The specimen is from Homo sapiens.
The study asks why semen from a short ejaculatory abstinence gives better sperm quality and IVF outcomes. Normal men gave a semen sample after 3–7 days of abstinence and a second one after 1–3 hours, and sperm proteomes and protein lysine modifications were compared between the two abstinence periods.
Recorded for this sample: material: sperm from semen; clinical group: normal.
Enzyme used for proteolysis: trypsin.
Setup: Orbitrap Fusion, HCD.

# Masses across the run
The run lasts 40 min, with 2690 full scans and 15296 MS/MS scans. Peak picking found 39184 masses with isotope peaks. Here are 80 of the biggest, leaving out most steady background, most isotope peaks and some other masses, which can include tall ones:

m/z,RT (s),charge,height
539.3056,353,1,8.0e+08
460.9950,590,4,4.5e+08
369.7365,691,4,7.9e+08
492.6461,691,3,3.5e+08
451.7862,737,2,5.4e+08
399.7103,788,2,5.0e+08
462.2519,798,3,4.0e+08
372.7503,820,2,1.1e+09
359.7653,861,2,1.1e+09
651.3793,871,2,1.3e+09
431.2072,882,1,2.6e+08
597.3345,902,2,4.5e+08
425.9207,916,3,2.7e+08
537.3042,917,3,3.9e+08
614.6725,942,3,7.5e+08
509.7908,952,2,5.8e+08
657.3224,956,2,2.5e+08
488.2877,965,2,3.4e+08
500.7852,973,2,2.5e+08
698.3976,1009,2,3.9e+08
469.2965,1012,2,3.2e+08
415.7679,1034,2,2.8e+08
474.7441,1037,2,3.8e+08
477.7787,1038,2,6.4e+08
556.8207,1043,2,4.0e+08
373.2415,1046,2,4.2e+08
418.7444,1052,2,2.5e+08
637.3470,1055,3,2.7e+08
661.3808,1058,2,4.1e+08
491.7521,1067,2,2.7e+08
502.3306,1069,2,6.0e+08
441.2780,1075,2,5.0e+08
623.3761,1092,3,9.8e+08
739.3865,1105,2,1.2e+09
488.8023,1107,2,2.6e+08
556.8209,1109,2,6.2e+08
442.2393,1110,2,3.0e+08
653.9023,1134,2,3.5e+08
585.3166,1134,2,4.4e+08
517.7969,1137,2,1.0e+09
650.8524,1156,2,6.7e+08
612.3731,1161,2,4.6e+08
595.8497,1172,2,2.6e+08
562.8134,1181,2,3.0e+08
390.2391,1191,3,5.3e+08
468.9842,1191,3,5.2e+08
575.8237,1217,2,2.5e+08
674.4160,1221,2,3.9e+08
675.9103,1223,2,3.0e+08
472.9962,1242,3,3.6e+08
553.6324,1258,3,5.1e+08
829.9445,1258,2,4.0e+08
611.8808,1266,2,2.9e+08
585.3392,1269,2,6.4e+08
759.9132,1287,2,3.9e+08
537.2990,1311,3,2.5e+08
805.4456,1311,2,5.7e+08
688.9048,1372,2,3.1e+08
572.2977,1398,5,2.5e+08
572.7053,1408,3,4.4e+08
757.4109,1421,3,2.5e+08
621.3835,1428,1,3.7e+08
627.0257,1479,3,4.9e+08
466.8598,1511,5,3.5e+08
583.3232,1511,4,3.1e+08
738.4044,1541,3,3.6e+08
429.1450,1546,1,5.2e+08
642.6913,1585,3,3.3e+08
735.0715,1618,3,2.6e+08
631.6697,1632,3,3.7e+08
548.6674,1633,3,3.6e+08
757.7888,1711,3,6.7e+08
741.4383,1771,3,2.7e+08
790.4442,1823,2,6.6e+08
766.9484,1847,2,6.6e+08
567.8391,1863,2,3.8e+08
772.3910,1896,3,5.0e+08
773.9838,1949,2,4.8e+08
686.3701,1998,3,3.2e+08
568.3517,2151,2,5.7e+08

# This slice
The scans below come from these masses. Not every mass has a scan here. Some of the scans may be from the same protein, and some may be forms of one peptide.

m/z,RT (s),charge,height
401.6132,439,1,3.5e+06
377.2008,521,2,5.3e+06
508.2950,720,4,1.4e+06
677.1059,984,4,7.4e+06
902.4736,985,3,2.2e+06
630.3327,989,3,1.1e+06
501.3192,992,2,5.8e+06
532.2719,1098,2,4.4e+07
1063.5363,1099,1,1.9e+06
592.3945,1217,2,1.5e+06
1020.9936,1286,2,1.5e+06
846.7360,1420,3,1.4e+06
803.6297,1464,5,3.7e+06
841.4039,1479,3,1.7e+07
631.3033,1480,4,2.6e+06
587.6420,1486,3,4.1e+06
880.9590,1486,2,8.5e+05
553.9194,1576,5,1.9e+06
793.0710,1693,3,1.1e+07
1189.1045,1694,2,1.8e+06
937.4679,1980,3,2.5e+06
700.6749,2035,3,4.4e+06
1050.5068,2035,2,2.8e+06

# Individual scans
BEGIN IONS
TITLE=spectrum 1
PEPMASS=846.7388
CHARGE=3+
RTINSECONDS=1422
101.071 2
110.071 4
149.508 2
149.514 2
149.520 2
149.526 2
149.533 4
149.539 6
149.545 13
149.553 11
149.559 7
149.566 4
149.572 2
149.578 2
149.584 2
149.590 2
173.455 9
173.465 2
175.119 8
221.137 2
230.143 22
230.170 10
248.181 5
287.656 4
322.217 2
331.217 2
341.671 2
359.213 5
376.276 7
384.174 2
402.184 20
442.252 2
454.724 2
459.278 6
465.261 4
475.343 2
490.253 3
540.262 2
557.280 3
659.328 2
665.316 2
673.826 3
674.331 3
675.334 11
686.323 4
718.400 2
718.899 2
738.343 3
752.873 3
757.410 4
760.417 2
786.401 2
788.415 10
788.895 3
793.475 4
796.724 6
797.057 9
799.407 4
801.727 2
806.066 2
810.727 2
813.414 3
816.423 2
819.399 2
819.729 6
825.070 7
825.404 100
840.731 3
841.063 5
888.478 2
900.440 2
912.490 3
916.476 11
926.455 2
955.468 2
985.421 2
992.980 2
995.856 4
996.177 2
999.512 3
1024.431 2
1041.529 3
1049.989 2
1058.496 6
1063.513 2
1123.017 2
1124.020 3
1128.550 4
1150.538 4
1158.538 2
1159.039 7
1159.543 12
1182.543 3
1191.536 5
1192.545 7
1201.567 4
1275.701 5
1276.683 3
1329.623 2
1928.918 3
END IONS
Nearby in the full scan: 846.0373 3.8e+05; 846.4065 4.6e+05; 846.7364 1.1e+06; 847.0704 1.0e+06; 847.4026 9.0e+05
Possible identities:
  [TMT6plex]-EMGQLQM[Oxidation]EQC[Carbamidomethyl]ELLEDQRR [high]
Labelled peaks: 101.071 (Imm-Q) | 175.119 (y1) | 230.143 (y3++) | 230.170 (tag ion) | 287.656 (y4++) | 331.217 (y2) | 359.213 (b1) | 442.252 (y3-NH3) | 459.278 (y3) | 465.261 (y7++) | 490.253 (b2) | 557.280 (y4-NH3) | 665.316 (y10-NH3++) | 673.826 (y10++) | 674.331 (y10++ 13C) | 675.334 (b4) | 686.323 (y5-NH3) | 738.343 (y11++) | 760.417 (a5) | 788.415 (b5) | 799.407 (y6-NH3) | 816.423 (y6) | 825.404 (precursor-CH4SO+++) | 840.731 (precursor-H2O+++) | 841.063 (precursor-NH3+++) | 888.478 (a6) | 912.490 (y7-NH3) | 916.476 (b6) | 999.512 (b7-CH4SO) | 1041.529 (y8-NH3) | 1063.513 (b7) | 1128.550 (b8-CH4SO) | 1182.543 (b17++) | 1192.545 (b8) | 1201.567 (y9-NH3) | 1329.623 (y10-NH3)

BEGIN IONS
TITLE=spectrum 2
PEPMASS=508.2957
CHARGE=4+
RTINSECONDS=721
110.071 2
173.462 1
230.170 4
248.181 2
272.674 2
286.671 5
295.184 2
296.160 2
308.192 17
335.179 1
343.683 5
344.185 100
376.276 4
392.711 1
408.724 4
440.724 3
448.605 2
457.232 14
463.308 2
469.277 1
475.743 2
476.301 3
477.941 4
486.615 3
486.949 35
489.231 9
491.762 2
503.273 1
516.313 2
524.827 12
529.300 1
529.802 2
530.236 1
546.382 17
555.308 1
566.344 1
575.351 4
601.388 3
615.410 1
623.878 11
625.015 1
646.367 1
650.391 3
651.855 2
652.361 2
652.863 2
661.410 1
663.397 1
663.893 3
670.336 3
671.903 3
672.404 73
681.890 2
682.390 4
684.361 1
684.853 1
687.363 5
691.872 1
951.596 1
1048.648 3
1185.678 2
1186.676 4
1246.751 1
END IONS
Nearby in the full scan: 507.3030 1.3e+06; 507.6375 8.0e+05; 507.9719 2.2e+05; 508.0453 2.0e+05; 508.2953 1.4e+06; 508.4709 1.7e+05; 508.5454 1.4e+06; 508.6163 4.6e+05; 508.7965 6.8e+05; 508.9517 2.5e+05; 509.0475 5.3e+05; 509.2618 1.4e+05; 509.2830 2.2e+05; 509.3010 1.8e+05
Possible identities:
  [TMT6plex]-RGEDPPTPPPRPQK[TMT6plex] [high]
Labelled peaks: 230.170 (tag ion) | 286.671 (b3++) | 296.160 (int PPT) | 335.179 (b4-H2O++) | 344.185 (b4++) | 376.276 (y1) | 392.711 (b5++) | 448.605 (y10+++) | 476.301 (y6++) | 486.949 (y11+++) | 491.762 (b7++) | 516.313 (y7-NH3++) | 524.827 (y7++) | 555.308 (b3-NH3) | 566.344 (y8-H2O++) | 575.351 (y8++) | 601.388 (y3) | 623.878 (y9++) | 646.367 (int PTPPPR) | 663.397 (y10-H2O++) | 663.893 (y10-NH3++) | 670.336 (b4-NH3) | 672.404 (y10++) | 687.363 (b4) | 951.596 (y6) | 1048.648 (y7) | 1246.751 (y9)

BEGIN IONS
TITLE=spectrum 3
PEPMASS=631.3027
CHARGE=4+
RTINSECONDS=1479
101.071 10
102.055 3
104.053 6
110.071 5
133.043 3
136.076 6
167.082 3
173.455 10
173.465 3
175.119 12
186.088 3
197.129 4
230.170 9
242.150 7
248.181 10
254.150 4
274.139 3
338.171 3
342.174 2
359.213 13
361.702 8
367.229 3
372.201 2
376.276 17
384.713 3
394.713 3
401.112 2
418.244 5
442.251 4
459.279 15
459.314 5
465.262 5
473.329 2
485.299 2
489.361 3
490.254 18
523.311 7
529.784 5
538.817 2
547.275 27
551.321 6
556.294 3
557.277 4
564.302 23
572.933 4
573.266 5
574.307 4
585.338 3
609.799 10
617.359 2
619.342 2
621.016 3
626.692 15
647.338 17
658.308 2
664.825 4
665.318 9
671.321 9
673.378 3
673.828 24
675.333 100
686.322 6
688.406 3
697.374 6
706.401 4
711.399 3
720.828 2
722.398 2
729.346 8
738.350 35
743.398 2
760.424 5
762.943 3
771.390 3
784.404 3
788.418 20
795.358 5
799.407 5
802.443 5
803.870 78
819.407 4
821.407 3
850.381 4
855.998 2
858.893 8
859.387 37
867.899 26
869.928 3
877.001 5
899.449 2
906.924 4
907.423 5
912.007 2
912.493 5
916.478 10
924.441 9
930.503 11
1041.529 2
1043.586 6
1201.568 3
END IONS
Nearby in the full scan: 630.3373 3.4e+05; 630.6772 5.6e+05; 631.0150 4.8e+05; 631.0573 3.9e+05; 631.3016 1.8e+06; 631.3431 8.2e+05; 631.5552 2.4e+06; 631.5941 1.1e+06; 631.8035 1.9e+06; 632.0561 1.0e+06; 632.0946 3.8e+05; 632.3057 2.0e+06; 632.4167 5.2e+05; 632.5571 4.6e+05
Relative to scan 1, this peptide measures about 16.01 Da lighter. The peaks in common include scan 1's b4, b5, b6, y1, y3, y7++, y10++ and y11++.
Possible identities:
  [TMT6plex]-EMGQLQMEQC[Carbamidomethyl]ELLEDQRR [high]
Labelled peaks: 101.071 (Imm-Q) | 102.055 (Imm-E) | 104.053 (Imm-M) | 133.043 (Imm-C(cam)) | 175.119 (y1) | 186.088 (int GQ) | 230.170 (tag ion) | 242.150 (int QL) | 359.213 (b1) | 442.251 (y3-NH3) | 459.279 (y3) | 465.262 (y7++) | 490.254 (b2) | 529.784 (y8++) | 547.275 (b3) | 556.294 (y4-H2O) | 557.277 (y4-NH3) | 574.307 (y4) | 609.799 (y9++) | 647.338 (a4) | 658.308 (b4-NH3) | 664.825 (y10-H2O++) | 665.318 (y10-NH3++) | 673.828 (y10++) | 675.333 (b4) | 686.322 (y5-NH3) | 729.346 (y11-H2O++) | 738.350 (y11++) | 760.424 (a5) | 771.390 (b5-NH3) | 788.418 (b5) | 795.358 (y12-NH3++) | 799.407 (y6-NH3) | 803.870 (y12++) | 858.893 (y13-H2O++) | 859.387 (y13-NH3++) | 867.899 (y13++) | 899.449 (b6-NH3) | 912.493 (y7-NH3) | 916.478 (b6) | 924.441 (y14++) | 1041.529 (y8-NH3) | 1201.568 (y9-NH3)

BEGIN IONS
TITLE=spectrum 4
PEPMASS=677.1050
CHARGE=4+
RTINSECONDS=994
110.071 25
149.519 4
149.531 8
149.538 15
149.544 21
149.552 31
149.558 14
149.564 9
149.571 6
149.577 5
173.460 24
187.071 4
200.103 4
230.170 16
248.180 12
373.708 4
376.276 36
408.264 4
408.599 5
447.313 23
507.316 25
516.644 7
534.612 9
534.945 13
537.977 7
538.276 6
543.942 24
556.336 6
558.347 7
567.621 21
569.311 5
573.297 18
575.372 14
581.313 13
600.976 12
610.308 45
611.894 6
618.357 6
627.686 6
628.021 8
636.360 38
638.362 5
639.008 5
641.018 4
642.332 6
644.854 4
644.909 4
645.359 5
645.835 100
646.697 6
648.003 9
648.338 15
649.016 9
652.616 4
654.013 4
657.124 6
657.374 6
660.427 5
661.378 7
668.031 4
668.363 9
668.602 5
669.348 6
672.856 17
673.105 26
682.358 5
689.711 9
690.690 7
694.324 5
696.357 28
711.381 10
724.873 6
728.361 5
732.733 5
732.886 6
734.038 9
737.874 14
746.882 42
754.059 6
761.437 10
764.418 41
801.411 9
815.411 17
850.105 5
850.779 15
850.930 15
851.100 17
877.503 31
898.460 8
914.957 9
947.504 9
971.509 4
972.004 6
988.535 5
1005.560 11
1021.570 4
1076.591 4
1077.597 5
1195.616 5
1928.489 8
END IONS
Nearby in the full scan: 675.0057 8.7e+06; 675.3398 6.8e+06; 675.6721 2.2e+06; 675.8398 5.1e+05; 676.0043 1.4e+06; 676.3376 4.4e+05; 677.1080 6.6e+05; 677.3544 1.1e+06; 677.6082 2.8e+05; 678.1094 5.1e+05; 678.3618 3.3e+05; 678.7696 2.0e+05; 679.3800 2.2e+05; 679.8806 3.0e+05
Possible identities:
  [TMT6plex]-ESNEK[TMT6plex]DTETHAQLQEMK[TMT6plex] [high]
Labelled peaks: 110.071 (Imm-H) | 200.103 (int AQ) | 230.170 (tag ion) | 373.708 (y4-H2O++) | 376.276 (y1) | 507.316 (y2) | 543.942 (b10+++) | 567.621 (b11+++) | 581.313 (b6++) | 610.308 (b12+++) | 636.360 (y3) | 648.003 (b13+++) | 648.338 (b13+++ 13C) | 672.856 (precursor-NH3++++) | 673.105 (precursor-NH3++++ 13C) | 690.690 (b14+++) | 696.357 (b8++) | 737.874 (b9-H2O++) | 746.882 (b9++) | 754.059 (y15+++) | 764.418 (y4) | 815.411 (b10++) | 850.930 (b11++) | 877.503 (y5) | 914.957 (b12++) | 971.509 (b13++) | 972.004 (b13++ 13C) | 988.535 (y6-NH3) | 1005.560 (y6) | 1076.591 (y7) | 1077.597 (y7 13C)

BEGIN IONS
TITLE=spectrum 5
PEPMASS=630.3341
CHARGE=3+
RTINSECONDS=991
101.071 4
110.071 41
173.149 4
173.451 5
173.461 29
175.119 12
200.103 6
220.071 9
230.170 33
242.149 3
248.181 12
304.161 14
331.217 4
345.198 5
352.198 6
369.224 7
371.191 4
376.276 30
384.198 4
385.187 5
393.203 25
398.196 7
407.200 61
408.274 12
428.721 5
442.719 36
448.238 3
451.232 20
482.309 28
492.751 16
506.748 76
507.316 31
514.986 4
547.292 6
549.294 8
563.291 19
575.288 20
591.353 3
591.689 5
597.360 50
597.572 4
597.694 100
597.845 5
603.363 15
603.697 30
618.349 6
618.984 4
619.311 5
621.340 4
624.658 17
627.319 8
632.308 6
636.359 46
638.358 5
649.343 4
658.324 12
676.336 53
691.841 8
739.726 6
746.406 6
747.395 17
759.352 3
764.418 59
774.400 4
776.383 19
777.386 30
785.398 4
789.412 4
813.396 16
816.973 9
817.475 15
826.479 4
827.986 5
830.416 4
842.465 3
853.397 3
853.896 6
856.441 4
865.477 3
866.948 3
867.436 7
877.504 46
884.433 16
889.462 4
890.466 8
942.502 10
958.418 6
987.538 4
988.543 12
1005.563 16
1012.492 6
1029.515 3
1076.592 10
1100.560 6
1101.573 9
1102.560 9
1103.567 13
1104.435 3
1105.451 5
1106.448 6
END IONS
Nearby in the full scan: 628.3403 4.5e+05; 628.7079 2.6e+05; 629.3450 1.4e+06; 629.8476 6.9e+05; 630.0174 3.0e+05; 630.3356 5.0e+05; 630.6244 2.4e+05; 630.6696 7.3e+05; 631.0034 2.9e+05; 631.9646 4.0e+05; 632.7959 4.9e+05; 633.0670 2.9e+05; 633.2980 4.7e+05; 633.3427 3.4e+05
Against scan 4, this peptide measures about 816.41 Da lighter. Recurring here: scan 4's y1, y2, y3, y4, y5, y6 and y7. Shifted by that mass, divided by the ion's charge: scan 4's b10++ to 407.200 (b5++ here), b11++ to 442.719 (b6++ here), b12++ to 506.748 (b7++ here), b13++ to 563.291 (b8++ here).
Possible identities:
  [TMT6plex]-DTETHAQLQEMK[TMT6plex] [high]
Labelled peaks: 101.071 (Imm-Q) | 110.071 (Imm-H) | 200.103 (int AQ) | 230.170 (tag ion) | 242.149 (int QL) | 345.198 (b1) | 371.191 (int LQE) | 376.276 (y1) | 398.196 (b5-H2O++) | 407.200 (b5++) | 442.719 (b6++) | 506.748 (b7++) | 507.316 (y2) | 547.292 (a3) | 563.291 (b8++) | 575.288 (b3) | 618.349 (y3-H2O) | 624.658 (precursor-NH3+++) | 627.319 (b9++) | 636.359 (y3) | 649.343 (y9-NH3++) | 658.324 (b4-H2O) | 676.336 (b4) | 691.841 (b10++) | 746.406 (y4-H2O) | 747.395 (y4-NH3) | 764.418 (y4) | 785.398 (a5) | 813.396 (b5) | 877.504 (y5) | 884.433 (b6) | 988.543 (y6-NH3) | 1005.563 (y6) | 1012.492 (b7) | 1076.592 (y7)
Probably co-isolated: [TMT6plex]-TAVC[Carbamidomethyl]DIPPR (2+, m/z 629.35): 175.119 (y1) | 369.224 (y3) | 482.309 (y4) | 776.383 (b5) | 856.441 (y7) | 889.462 (b6)

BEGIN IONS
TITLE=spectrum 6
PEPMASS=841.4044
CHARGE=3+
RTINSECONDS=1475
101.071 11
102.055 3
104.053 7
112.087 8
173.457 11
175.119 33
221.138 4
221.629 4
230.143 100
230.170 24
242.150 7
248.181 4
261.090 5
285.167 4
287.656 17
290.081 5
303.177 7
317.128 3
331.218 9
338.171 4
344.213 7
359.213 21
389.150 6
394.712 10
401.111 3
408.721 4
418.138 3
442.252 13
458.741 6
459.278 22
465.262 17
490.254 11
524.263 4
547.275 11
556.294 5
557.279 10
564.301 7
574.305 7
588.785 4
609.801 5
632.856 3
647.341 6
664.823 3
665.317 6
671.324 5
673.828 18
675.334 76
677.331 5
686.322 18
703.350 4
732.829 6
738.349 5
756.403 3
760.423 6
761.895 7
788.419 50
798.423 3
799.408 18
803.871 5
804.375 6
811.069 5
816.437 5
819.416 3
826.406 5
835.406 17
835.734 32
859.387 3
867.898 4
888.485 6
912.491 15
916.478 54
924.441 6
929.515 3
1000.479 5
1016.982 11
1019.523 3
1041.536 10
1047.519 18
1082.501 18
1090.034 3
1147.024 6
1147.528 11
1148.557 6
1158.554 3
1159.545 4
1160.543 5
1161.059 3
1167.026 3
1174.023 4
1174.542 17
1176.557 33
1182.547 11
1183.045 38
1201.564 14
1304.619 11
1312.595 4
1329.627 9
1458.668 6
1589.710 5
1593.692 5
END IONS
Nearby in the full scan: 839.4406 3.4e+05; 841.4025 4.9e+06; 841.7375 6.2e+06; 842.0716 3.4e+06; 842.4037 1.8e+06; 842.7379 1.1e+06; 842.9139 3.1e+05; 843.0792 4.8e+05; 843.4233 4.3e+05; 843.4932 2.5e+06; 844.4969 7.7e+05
Same neutral mass as scan 3, at another charge and at about the same time. The peaks in common include scan 3's y4, y7++, y9++, y10++, y11++, y12++, y13++ and y14++.
Possible identities:
  [TMT6plex]-EMGQLQMEQC[Carbamidomethyl]ELLEDQRR [high]
Labelled peaks: 101.071 (Imm-Q) | 102.055 (Imm-E) | 104.053 (Imm-M) | 112.087 (Imm-R-NH3) | 175.119 (y1) | 221.629 (y3-NH3++) | 230.143 (y3++) | 230.170 (tag ion) | 242.150 (int QL) | 261.090 (int ME) | 285.167 (int QR) | 287.656 (y4++) | 290.081 (int C[Carbamidomethyl]E) | 317.128 (int MGQ) | 331.218 (y2) | 359.213 (b1) | 389.150 (int QME) | 408.721 (y6++) | 418.138 (int EQC[Carbamidomethyl]) | 442.252 (y3-NH3) | 459.278 (y3) | 465.262 (y7++) | 490.254 (b2) | 547.275 (b3) | 556.294 (y4-H2O) | 557.279 (y4-NH3) | 574.305 (y4) | 609.801 (y9++) | 647.341 (a4) | 664.823 (y10-H2O++) | 665.317 (y10-NH3++) | 673.828 (y10++) | 675.334 (b4) | 686.322 (y5-NH3) | 703.350 (y5) | 738.349 (y11++) | 760.423 (a5) | 788.419 (b5) | 798.423 (y6-H2O) | 799.408 (y6-NH3) | 803.871 (y12++) | 804.375 (y12++ 13C) | 816.437 (y6) | 835.406 (precursor-H2O+++) | 835.734 (precursor-NH3+++) | 859.387 (y13-NH3++) | 867.898 (y13++) | 888.485 (a6) | 912.491 (y7-NH3) | 916.478 (b6) | 924.441 (y14++) | 929.515 (y7) | 1016.982 (y16++) | 1019.523 (a7) | 1041.536 (y8-NH3) | 1047.519 (b7) | 1082.501 (y17++) | 1158.554 (b8-H2O) | 1174.542 (b17++) | 1176.557 (b8) | 1201.564 (y9-NH3) | 1304.619 (b9) | 1329.627 (y10-NH3) | 1458.668 (y11-NH3) | 1589.710 (y12-NH3) | 1593.692 (b11)

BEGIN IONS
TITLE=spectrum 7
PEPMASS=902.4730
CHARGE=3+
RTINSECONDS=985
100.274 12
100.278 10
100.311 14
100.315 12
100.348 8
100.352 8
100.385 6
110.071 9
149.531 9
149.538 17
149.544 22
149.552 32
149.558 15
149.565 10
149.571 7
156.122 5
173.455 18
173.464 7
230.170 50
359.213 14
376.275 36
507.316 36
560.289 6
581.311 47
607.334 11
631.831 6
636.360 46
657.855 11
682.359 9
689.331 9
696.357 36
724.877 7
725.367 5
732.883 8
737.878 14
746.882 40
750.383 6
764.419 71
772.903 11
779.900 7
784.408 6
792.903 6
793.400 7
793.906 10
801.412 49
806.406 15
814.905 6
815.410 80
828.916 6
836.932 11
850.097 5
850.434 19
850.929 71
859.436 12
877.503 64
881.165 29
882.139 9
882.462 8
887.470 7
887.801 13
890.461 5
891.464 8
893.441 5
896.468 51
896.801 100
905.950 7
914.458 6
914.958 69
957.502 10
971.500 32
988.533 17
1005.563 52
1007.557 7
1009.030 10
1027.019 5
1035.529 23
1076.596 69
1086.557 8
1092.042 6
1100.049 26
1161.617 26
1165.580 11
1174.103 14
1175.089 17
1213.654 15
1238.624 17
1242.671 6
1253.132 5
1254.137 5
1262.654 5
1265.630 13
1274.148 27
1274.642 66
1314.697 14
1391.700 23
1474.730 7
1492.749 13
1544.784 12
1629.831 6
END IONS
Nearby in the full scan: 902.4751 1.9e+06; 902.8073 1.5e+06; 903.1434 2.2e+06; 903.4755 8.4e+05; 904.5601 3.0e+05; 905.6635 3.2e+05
The same neutral mass as scan 4, in a different charge state and at about the same time. The peaks in common include that scan's b13++, y1, y2, y3, y4, y5, y6 and y7.
Possible identities:
  [TMT6plex]-ESNEK[TMT6plex]DTETHAQLQEMK[TMT6plex] [high]
Labelled peaks: 110.071 (Imm-H) | 230.170 (tag ion) | 359.213 (b1) | 376.275 (y1) | 507.316 (y2) | 560.289 (b3) | 581.311 (b6++) | 607.334 (y8++) | 631.831 (b7++) | 636.360 (y3) | 657.855 (y9++) | 689.331 (b4) | 696.357 (b8++) | 737.878 (b9-H2O++) | 746.882 (b9++) | 764.419 (y4) | 772.903 (y11++) | 806.406 (b10-H2O++) | 815.410 (b10++) | 850.929 (b11++) | 877.503 (y5) | 896.468 (precursor-H2O+++) | 896.801 (precursor-NH3+++) | 905.950 (b12-H2O++) | 914.958 (b12++) | 971.500 (b13++) | 988.533 (y6-NH3) | 1005.563 (y6) | 1027.019 (b14-NH3++) | 1035.529 (b14++) | 1076.596 (y7) | 1100.049 (b15++) | 1161.617 (b6) | 1165.580 (b16++) | 1174.103 (y16++) | 1213.654 (y8) | 1262.654 (b7) | 1314.697 (y9) | 1391.700 (b8) | 1474.730 (b9-H2O) | 1492.749 (b9) | 1544.784 (y11)

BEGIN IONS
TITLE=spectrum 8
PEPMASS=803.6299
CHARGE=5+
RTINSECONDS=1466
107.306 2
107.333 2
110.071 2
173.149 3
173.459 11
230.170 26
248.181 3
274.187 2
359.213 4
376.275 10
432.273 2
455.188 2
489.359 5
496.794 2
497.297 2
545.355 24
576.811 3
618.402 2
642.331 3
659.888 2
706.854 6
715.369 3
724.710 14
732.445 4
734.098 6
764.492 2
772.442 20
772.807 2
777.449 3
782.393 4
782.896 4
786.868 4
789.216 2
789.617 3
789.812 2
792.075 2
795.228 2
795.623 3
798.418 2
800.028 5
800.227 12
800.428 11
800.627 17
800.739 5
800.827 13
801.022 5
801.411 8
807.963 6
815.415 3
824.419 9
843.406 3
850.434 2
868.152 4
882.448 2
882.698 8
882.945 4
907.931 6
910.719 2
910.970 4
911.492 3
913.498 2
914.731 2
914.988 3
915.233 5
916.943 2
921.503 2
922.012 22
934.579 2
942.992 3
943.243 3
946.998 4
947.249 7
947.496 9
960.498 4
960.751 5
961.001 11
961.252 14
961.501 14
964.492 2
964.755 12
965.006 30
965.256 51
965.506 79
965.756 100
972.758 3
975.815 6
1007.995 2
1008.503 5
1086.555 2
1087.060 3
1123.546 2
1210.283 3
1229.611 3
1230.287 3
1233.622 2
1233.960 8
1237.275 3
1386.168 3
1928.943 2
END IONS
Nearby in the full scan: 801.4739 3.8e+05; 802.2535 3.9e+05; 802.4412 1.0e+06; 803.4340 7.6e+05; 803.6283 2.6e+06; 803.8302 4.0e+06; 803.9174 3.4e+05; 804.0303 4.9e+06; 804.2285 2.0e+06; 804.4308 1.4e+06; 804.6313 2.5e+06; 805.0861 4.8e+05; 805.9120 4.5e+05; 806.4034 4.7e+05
Possible identities:
  [TMT6plex]-EFK[TMT6plex]EC[Carbamidomethyl]MEC[Carbamidomethyl]LEK[TMT6plex]PMAPQNDK[TMT6plex]NEIK[TMT6plex] [high]
Labelled peaks: 230.170 (tag ion) | 359.213 (b1) | 376.275 (y1) | 432.273 (b3++) | 455.188 (int PQND) | 489.359 (y2) | 496.794 (b4++) | 497.297 (b4++ 13C) | 545.355 (y5++) | 576.811 (b5++) | 618.402 (y3) | 642.331 (b6++) | 659.888 (y7++) | 706.854 (b7++) | 724.710 (b11+++) | 732.445 (y4) | 734.098 (y13+++) | 772.442 (y9++) | 786.868 (b8++) | 800.028 (precursor-H2O^5) | 800.227 (precursor-NH3^5) | 800.428 (precursor-NH3^5 13C) | 800.627 (precursor-NH3^5 13C2) | 800.739 (b13+++) | 800.827 (precursor-NH3^5 13C3) | 807.963 (y10++) | 824.419 (b14+++) | 843.406 (b9++) | 868.152 (y16+++) | 907.931 (b10++) | 913.498 (y12-NH3++) | 922.012 (y12++) | 975.815 (b18+++) | 1086.555 (b11++) | 1087.060 (b11++ 13C)

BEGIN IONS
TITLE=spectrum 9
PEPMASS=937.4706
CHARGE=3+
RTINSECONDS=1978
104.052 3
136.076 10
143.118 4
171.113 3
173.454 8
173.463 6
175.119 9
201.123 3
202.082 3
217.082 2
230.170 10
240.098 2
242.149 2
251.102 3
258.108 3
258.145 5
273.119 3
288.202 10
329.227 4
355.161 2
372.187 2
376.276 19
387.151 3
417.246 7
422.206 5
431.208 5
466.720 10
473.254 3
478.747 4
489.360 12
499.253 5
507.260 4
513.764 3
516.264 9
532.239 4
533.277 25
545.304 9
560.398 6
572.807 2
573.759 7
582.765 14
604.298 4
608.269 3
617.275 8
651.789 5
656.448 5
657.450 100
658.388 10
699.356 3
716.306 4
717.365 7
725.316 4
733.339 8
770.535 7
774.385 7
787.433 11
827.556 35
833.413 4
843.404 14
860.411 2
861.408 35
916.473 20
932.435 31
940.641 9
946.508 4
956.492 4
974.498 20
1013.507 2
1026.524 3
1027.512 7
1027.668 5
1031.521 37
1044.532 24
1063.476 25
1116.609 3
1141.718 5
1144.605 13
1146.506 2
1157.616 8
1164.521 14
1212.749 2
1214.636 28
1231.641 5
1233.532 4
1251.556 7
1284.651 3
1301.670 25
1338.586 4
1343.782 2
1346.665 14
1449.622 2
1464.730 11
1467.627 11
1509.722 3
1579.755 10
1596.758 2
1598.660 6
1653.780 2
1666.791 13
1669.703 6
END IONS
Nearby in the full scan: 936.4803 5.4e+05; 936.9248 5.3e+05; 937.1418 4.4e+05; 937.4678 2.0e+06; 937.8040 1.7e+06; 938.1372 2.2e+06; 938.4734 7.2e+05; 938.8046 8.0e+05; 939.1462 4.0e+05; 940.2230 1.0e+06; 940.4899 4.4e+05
Possible identities:
  [TMT6plex]-SSEPSGSLGLSDYSGLQEELQELR [high]
Labelled peaks: 136.076 (Imm-Y) | 143.118 (int LG-CO) | 171.113 (int LG) | 175.119 (y1) | 201.123 (int SL) | 217.082 (int SE) | 230.170 (tag ion) | 240.098 (int QE-H2O) | 242.149 (int LQ) | 251.102 (int YS) | 258.108 (int QE) | 258.145 (int GSL) | 288.202 (y2) | 387.151 (int QEE) | 417.246 (y3) | 499.253 (int PSGSLG) | 513.764 (y8-H2O++) | 533.277 (b3) | 545.304 (y4) | 658.388 (y5) | 699.356 (b5-H2O) | 717.365 (b5) | 774.385 (b6) | 787.433 (y6) | 843.404 (b7-H2O) | 861.408 (b7) | 916.473 (y7) | 946.508 (a8) | 956.492 (b8-H2O) | 974.498 (b8) | 1013.507 (b9-H2O) | 1026.524 (y8-H2O) | 1027.512 (y8-NH3) | 1031.521 (b9) | 1044.532 (y8) | 1116.609 (a10) | 1144.605 (b10) | 1157.616 (y9) | 1214.636 (y10) | 1231.641 (b11) | 1284.651 (y11-NH3) | 1301.670 (y11) | 1346.665 (b12) | 1464.730 (y12) | 1509.722 (b13) | 1579.755 (y13) | 1596.758 (b14) | 1653.780 (b15) | 1666.791 (y14)

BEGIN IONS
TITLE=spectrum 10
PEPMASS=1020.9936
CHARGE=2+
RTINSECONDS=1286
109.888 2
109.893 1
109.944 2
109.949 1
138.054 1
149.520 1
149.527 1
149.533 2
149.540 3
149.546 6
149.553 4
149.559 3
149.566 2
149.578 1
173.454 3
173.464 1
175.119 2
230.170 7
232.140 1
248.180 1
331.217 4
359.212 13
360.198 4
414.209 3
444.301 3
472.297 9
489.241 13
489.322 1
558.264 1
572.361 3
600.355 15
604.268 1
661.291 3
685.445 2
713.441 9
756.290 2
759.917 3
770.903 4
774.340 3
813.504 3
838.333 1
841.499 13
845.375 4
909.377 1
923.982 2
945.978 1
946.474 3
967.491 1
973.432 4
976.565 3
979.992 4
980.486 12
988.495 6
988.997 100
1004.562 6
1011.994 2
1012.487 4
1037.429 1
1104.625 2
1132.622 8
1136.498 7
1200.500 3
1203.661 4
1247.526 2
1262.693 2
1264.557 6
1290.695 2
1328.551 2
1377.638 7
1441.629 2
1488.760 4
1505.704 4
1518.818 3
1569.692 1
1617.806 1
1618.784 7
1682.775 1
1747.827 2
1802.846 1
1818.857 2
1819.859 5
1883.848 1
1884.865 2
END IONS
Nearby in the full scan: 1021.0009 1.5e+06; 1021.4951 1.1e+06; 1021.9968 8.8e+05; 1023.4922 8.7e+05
Possible identities:
  [TMT6plex]-ELQLQYQASM[Oxidation]DEQGR [high]
Labelled peaks: 175.119 (y1) | 230.170 (tag ion) | 232.140 (y2) | 331.217 (a1) | 359.212 (b1) | 360.198 (y3) | 444.301 (a2) | 472.297 (b2) | 489.241 (y4) | 572.361 (a3) | 600.355 (b3) | 604.268 (y5) | 685.445 (a4) | 713.441 (b4) | 774.340 (y7-CH4SO) | 813.504 (a5) | 838.333 (y7) | 841.499 (b5) | 845.375 (y8-CH4SO) | 909.377 (y8) | 973.432 (y9-CH4SO) | 976.565 (a6) | 988.997 (precursor-CH4SO++) | 1004.562 (b6) | 1011.994 (precursor-H2O++) | 1012.487 (precursor-NH3++) | 1037.429 (y9) | 1104.625 (a7) | 1132.622 (b7) | 1136.498 (y10-CH4SO) | 1200.500 (y10) | 1203.661 (b8) | 1262.693 (a9) | 1264.557 (y11-CH4SO) | 1290.695 (b9) | 1328.551 (y11) | 1377.638 (y12-CH4SO) | 1441.629 (y12) | 1488.760 (b11-CH4SO) | 1505.704 (y13-CH4SO) | 1569.692 (y13) | 1618.784 (y14-CH4SO) | 1682.775 (y14)

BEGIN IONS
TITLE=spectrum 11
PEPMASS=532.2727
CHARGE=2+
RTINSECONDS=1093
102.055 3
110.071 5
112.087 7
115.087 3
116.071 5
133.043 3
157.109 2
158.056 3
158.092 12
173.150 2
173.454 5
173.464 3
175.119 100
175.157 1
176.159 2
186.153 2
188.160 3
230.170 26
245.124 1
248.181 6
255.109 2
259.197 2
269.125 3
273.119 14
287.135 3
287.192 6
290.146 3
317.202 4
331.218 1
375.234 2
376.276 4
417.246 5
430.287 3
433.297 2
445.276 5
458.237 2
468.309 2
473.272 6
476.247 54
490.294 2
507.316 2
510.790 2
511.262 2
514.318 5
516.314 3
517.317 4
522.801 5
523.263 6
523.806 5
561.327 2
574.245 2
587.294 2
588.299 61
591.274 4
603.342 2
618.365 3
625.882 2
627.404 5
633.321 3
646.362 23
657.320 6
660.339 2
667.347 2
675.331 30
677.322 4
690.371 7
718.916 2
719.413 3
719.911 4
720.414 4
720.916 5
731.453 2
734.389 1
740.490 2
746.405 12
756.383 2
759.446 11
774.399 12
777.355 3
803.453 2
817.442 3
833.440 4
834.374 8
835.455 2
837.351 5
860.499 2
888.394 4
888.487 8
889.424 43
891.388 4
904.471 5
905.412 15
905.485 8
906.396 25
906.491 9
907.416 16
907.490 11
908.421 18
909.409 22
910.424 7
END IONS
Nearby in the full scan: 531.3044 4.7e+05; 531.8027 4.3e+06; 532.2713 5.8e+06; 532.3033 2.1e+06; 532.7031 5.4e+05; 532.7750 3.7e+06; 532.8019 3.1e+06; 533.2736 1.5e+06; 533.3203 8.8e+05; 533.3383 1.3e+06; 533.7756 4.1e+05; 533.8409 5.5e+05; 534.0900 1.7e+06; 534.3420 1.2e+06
Possible identities:
  [TMT6plex]-GWDSVDR [high]
Labelled peaks: 112.087 (Imm-R-NH3) | 157.109 (y1-H2O) | 158.092 (y1-NH3) | 175.119 (y1) | 230.170 (tag ion) | 259.197 (a1) | 273.119 (y2-NH3) | 287.135 (y5-H2O++) | 287.192 (b1) | 290.146 (y2) | 445.276 (a2) | 458.237 (y4-H2O) | 473.272 (b2) | 476.247 (y4) | 523.263 (precursor-H2O++) | 574.245 (y5-NH3) | 588.299 (b3) | 591.274 (y5) | 657.320 (b4-H2O) | 675.331 (b4) | 746.405 (a5) | 756.383 (b5-H2O) | 774.399 (b5) | 777.355 (y6) | 889.424 (b6)
Probably co-isolated: [TMT6plex]-TMVEISR (2+, m/z 532.80): 375.234 (y3) | 561.327 (b3) | 603.342 (y5) | 690.371 (b4) | 734.389 (y6) | 803.453 (b5)

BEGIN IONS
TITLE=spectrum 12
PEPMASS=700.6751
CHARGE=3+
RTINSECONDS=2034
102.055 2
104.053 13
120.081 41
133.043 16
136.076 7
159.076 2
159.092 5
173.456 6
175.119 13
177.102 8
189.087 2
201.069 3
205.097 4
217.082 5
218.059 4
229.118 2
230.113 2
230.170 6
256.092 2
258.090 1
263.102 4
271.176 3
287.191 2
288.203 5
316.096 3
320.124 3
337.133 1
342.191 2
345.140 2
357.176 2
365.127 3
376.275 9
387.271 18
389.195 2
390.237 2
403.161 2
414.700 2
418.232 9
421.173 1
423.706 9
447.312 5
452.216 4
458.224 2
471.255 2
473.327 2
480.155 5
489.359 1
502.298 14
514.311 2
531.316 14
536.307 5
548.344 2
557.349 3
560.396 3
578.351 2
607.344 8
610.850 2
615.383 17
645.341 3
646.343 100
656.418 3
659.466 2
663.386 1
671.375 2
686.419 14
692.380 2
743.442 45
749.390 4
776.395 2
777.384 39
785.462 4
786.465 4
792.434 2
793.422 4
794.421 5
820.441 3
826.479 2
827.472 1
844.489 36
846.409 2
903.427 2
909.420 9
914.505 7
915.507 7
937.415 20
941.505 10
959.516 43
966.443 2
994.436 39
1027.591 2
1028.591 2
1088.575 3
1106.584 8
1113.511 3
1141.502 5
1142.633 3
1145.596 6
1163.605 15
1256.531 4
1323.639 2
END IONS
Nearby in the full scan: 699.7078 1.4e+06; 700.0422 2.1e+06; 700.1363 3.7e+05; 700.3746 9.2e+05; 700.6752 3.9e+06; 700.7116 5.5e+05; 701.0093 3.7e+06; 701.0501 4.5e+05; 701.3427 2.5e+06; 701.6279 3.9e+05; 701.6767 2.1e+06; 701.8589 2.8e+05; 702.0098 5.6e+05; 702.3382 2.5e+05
Possible identities:
  [TMT6plex]-GMLDMC[Carbamidomethyl]GFDTGALDVIR [high]
Labelled peaks: 104.053 (Imm-M) | 120.081 (Imm-F) | 133.043 (Imm-C(cam)) | 159.076 (int TG) | 175.119 (y1) | 177.102 (int GF-CO) | 189.087 (int DT-CO) | 205.097 (int GF) | 217.082 (int DT) | 218.059 (int C[Carbamidomethyl]G) | 229.118 (int LD) | 230.113 (int TGA) | 230.170 (tag ion) | 263.102 (int FD) | 271.176 (y2-NH3) | 287.191 (b1) | 288.203 (y2) | 320.124 (int GFD) | 345.140 (int DTGA) | 357.176 (int GALD) | 365.127 (int C[Carbamidomethyl]GF) | 387.271 (y3) | 390.237 (a2) | 418.232 (b2) | 421.173 (int GFDT) | 471.255 (y9-H2O++) | 480.155 (int C[Carbamidomethyl]GFD) | 502.298 (y4) | 531.316 (b3) | 615.383 (y5) | 646.343 (b4) | 686.419 (y6) | 743.442 (y7) | 749.390 (a5) | 777.384 (b5) | 826.479 (y8-H2O) | 844.489 (y8) | 909.420 (a6) | 937.415 (b6) | 941.505 (y9-H2O) | 959.516 (y9) | 966.443 (a7) | 994.436 (b7) | 1088.575 (y10-H2O) | 1106.584 (y10) | 1113.511 (a8) | 1141.502 (b8) | 1145.596 (y11-H2O) | 1163.605 (y11) | 1256.531 (b9) | 1323.639 (y12)
Probably co-isolated: [TMT6plex]-LVDVEELNYWAC[Carbamidomethyl]K[TMT6plex] (3+, m/z 699.71): 376.275 (y1) | 536.307 (y2) | 557.349 (b3) | 607.344 (y3) | 656.418 (b4) | 785.462 (b5) | 793.422 (y4) | 914.505 (b6) | 1027.591 (b7)

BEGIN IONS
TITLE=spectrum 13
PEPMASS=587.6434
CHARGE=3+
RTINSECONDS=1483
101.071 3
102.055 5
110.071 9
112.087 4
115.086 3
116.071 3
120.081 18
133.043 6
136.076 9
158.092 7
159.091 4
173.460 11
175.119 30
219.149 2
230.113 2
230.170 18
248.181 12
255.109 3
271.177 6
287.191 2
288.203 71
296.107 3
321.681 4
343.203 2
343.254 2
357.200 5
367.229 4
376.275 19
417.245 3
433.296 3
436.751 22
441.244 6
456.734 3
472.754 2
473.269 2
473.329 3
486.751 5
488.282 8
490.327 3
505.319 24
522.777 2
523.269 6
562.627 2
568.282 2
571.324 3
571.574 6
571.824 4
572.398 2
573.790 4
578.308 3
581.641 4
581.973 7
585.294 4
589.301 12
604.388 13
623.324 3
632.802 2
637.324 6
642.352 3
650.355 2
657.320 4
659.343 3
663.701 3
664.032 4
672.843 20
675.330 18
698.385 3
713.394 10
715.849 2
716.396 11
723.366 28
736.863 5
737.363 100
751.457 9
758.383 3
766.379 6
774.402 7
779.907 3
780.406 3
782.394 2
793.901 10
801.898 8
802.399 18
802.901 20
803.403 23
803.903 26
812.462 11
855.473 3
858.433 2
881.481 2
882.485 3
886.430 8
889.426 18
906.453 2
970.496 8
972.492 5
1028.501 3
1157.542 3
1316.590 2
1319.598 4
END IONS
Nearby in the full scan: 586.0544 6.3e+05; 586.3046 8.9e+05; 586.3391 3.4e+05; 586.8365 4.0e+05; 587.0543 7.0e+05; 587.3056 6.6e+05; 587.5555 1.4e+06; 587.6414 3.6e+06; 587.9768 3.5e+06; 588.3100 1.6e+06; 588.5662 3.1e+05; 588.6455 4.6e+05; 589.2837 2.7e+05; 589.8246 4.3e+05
Compared with scan 11, the neutral mass is about 697.38 Da heavier. The peaks in common include that scan's b1, b2, b4, b5, b6 and y1.
Possible identities:
  [TMT6plex]-GWDSVDREVAEIR [high]
Labelled peaks: 102.055 (Imm-E) | 112.087 (Imm-R-NH3) | 158.092 (y1-NH3) | 159.091 (Imm-W) | 175.119 (y1) | 230.170 (tag ion) | 271.177 (y2-NH3) | 287.191 (b1) | 288.203 (y2) | 417.245 (y3) | 436.751 (y7++) | 473.269 (b2) | 488.282 (y4) | 523.269 (b7++) | 578.308 (y10-H2O++) | 581.641 (precursor-H2O+++) | 581.973 (precursor-NH3+++) | 637.324 (b9++) | 657.320 (b4-H2O) | 672.843 (b10++) | 675.330 (b4) | 698.385 (y6-H2O) | 716.396 (y6) | 737.363 (b11++) | 774.402 (b5) | 793.901 (b12++) | 855.473 (y7-NH3) | 889.426 (b6) | 970.496 (y8-NH3) | 1028.501 (b7-NH3) | 1157.542 (b8-NH3)
Probably co-isolated: [TMT6plex]-HFAGAVC[Carbamidomethyl]YETTQFVEK[TMT6plex] (4+, m/z 587.06): 376.275 (y1) | 505.319 (y2) | 604.388 (y3) | 642.352 (b4) | 713.394 (b5) | 751.457 (y4) | 812.462 (b6) | 972.492 (b7)

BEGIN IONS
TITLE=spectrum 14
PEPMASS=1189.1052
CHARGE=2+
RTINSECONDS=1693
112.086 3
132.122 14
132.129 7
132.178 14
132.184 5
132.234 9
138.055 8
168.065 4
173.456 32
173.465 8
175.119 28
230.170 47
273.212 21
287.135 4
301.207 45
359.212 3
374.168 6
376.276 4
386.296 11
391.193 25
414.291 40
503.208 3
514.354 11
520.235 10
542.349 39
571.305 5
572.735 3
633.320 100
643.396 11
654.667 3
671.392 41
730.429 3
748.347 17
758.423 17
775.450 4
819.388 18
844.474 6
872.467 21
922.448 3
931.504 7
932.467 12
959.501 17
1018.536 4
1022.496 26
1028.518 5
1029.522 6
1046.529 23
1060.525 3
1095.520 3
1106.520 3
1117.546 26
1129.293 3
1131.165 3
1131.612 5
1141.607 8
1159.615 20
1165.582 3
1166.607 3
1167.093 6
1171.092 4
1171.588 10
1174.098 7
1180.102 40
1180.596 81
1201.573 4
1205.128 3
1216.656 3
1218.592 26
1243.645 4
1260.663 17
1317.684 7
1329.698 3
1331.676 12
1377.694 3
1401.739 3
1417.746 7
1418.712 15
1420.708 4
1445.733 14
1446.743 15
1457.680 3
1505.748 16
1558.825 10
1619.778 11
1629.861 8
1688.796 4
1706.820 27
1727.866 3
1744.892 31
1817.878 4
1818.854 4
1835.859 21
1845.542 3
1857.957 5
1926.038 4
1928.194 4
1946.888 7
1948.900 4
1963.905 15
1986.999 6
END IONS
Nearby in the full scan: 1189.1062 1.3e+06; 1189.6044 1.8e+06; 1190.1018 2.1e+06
Possible identities:
  [TMT6plex]-ALQESNSSLTGQLADLESER [high]
Labelled peaks: 112.086 (Imm-R-NH3) | 175.119 (y1) | 230.170 (tag ion) | 273.212 (a1) | 287.135 (y2-NH3) | 301.207 (b1) | 374.168 (y3-NH3) | 386.296 (a2) | 391.193 (y3) | 414.291 (b2) | 503.208 (y4-NH3) | 514.354 (a3) | 520.235 (y4) | 542.349 (b3) | 633.320 (y5) | 643.396 (a4) | 671.392 (b4) | 730.429 (a5) | 748.347 (y6) | 758.423 (b5) | 819.388 (y7) | 844.474 (a6) | 872.467 (b6) | 931.504 (a7) | 932.467 (y8) | 959.501 (b7) | 1018.536 (a8) | 1028.518 (b8-H2O) | 1029.522 (b8-H2O 13C) | 1046.529 (b8) | 1060.525 (y9) | 1117.546 (y10) | 1131.612 (a9) | 1141.607 (b9-H2O) | 1159.615 (b9) | 1180.102 (precursor-H2O++) | 1180.596 (precursor-NH3++) | 1201.573 (y11-NH3) | 1218.592 (y11) | 1243.645 (b10-NH3) | 1260.663 (b10) | 1317.684 (b11) | 1331.676 (y12) | 1417.746 (a12) | 1418.712 (y13) | 1445.733 (b12) | 1446.743 (b12 13C) | 1505.748 (y14) | 1558.825 (b13) | 1619.778 (y15) | 1629.861 (b14) | 1688.796 (y16-H2O) | 1706.820 (y16) | 1727.866 (b15-NH3) | 1744.892 (b15) | 1835.859 (y17) | 1857.957 (b16) | 1946.888 (y18-NH3) | 1963.905 (y18) | 1986.999 (b17)

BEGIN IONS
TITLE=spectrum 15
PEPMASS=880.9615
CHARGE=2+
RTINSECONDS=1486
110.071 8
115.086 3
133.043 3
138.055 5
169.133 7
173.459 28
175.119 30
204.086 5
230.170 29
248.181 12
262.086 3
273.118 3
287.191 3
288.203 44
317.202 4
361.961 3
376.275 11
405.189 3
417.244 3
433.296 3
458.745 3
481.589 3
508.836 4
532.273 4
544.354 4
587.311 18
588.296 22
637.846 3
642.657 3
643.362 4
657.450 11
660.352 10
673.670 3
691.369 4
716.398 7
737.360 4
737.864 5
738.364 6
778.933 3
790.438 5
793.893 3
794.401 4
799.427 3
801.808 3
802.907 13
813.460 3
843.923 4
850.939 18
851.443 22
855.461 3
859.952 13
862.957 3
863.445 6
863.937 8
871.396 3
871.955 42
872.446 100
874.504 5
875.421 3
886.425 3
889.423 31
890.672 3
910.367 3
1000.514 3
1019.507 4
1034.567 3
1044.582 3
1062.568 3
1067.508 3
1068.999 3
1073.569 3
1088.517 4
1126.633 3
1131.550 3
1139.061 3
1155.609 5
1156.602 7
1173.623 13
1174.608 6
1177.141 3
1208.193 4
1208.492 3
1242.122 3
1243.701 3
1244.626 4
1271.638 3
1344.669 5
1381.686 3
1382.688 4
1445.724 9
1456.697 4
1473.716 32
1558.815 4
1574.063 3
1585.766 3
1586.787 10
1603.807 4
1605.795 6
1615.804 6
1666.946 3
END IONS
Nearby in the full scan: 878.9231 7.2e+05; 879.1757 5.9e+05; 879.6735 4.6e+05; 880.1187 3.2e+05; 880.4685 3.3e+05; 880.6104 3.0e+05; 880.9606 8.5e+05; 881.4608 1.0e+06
Same neutral mass as scan 13, in a different charge state and at about the same time. Recurring here: scan 13's b1, b6, b11++, b12++, y1, y2, y3 and y6.
Possible identities:
  [TMT6plex]-GWDSVDREVAEIR [high]
Labelled peaks: 175.119 (y1) | 230.170 (tag ion) | 287.191 (b1) | 288.203 (y2) | 417.244 (y3) | 587.311 (y10++) | 588.296 (b3) | 716.398 (y6) | 737.360 (b11++) | 737.864 (y12++) | 738.364 (y12++ 13C) | 793.893 (b12++) | 794.401 (b12++ 13C) | 855.461 (y7-NH3) | 871.955 (precursor-H2O++) | 872.446 (precursor-NH3++) | 889.423 (b6) | 1155.609 (y10-H2O) | 1156.602 (y10-NH3) | 1173.623 (y10) | 1344.669 (b10) | 1445.724 (a11) | 1456.697 (b11-NH3) | 1473.716 (b11) | 1586.787 (b12)

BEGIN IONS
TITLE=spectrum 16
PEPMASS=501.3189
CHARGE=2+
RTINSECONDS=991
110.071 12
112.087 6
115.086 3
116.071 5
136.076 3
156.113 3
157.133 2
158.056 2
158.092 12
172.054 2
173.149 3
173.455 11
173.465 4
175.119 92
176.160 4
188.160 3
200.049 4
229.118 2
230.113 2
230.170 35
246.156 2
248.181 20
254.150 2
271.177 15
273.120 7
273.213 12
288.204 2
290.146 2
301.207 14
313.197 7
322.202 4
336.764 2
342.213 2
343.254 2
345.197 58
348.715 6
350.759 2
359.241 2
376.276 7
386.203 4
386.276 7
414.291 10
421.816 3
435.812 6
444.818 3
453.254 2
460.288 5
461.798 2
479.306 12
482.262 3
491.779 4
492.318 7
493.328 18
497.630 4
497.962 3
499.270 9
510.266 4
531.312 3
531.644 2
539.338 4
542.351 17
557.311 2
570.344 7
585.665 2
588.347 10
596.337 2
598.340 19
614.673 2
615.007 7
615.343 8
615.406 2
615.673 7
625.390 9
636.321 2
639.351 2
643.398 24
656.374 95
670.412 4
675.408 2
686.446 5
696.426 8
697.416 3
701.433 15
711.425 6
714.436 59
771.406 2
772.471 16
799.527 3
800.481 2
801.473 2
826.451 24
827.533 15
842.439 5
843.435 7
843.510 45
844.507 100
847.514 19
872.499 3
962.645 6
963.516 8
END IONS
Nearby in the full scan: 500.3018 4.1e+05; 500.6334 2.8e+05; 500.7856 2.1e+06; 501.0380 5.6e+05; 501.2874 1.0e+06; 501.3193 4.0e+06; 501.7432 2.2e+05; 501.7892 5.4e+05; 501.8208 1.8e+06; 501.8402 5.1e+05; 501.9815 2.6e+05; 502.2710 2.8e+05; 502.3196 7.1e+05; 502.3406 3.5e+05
Possible identities:
  [TMT6plex]-AIQTAIR [fairly high]
  [TMT6plex]-AIQTALR [very low]
Mass alone cannot separate the I and L versions.
Labelled peaks, assuming the first: 112.087 (Imm-R-NH3) | 158.092 (y1-NH3) | 175.119 (y1) | 230.170 (tag ion) | 271.177 (y2-NH3) | 273.213 (a1) | 288.204 (y2) | 301.207 (b1) | 342.213 (y3-NH3) | 359.241 (y3) | 414.291 (b2) | 460.288 (y4) | 492.318 (precursor-H2O++) | 542.351 (b3) | 588.347 (y5) | 615.406 (a4) | 625.390 (b4-H2O) | 643.398 (b4) | 696.426 (b5-H2O) | 697.416 (b5-NH3) | 701.433 (y6) | 714.436 (b5)
Probably co-isolated: [TMT6plex]-DPGVLDR (2+, m/z 500.79): 290.146 (y2) | 499.270 (b3) | 598.340 (b4) | 656.374 (y6) | 711.425 (b5) | 826.451 (b6)

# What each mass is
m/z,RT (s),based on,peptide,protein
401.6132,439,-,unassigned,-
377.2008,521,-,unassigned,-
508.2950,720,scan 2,[TMT6plex]-RGEDPPTPPPRPQK[TMT6plex],REPS2
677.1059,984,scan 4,[TMT6plex]-ESNEK[TMT6plex]DTETHAQLQEMK[TMT6plex],CCDC136
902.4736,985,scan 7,[TMT6plex]-ESNEK[TMT6plex]DTETHAQLQEMK[TMT6plex],CCDC136
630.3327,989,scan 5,[TMT6plex]-DTETHAQLQEMK[TMT6plex],CCDC136
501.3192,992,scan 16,[TMT6plex]-AIQTAIR,REPS2 (or a close relative)
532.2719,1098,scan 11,[TMT6plex]-GWDSVDR,SLC2A5
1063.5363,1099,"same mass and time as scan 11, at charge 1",[TMT6plex]-GWDSVDR,SLC2A5
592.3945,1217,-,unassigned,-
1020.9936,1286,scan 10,[TMT6plex]-ELQLQYQASM[Oxidation]DEQGR,CCDC136
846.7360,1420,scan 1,[TMT6plex]-EMGQLQM[Oxidation]EQC[Carbamidomethyl]ELLEDQRR,CCDC136
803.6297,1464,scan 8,[TMT6plex]-EFK[TMT6plex]EC[Carbamidomethyl]MEC[Carbamidomethyl]LEK[TMT6plex]PMAPQNDK[TMT6plex]NEIK[TMT6plex],CCDC136
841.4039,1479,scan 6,[TMT6plex]-EMGQLQMEQC[Carbamidomethyl]ELLEDQRR,CCDC136
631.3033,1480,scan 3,[TMT6plex]-EMGQLQMEQC[Carbamidomethyl]ELLEDQRR,CCDC136
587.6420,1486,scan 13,[TMT6plex]-GWDSVDREVAEIR,SLC2A5
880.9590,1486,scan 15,[TMT6plex]-GWDSVDREVAEIR,SLC2A5
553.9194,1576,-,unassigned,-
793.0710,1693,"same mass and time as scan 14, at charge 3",[TMT6plex]-ALQESNSSLTGQLADLESER,CCDC136
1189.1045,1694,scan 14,[TMT6plex]-ALQESNSSLTGQLADLESER,CCDC136
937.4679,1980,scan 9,[TMT6plex]-SSEPSGSLGLSDYSGLQEELQELR,CCDC136
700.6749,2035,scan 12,[TMT6plex]-GMLDMC[Carbamidomethyl]GFDTGALDVIR,RO60
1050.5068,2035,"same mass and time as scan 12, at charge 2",[TMT6plex]-GMLDMC[Carbamidomethyl]GFDTGALDVIR,RO60

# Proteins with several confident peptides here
- Scans 1, 3, 4, 5, 6, 7, 8, 9, 10 and 14: 7 peptides of Coiled-coil domain-containing protein 136 (CCDC136, Q96JN2). These scans cover residues 207-230, 242-261, 469-485, 556-573, 901-923 and 931-945 of its 1154 residues.
- Scans 2 and 16: 2 peptides of RalBP1-associated Eps domain-containing protein 2 (REPS2, Q8NFH8). These scans cover residues 473-486 and 611-617 of its 660 residues. 1 of the peptides could also come from a close relative.
- Scans 11, 13 and 15: 2 peptides of Solute carrier family 2, facilitated glucose transporter member 5 (SLC2A5, P22732). These scans cover residues 239-251 of its 501 residues.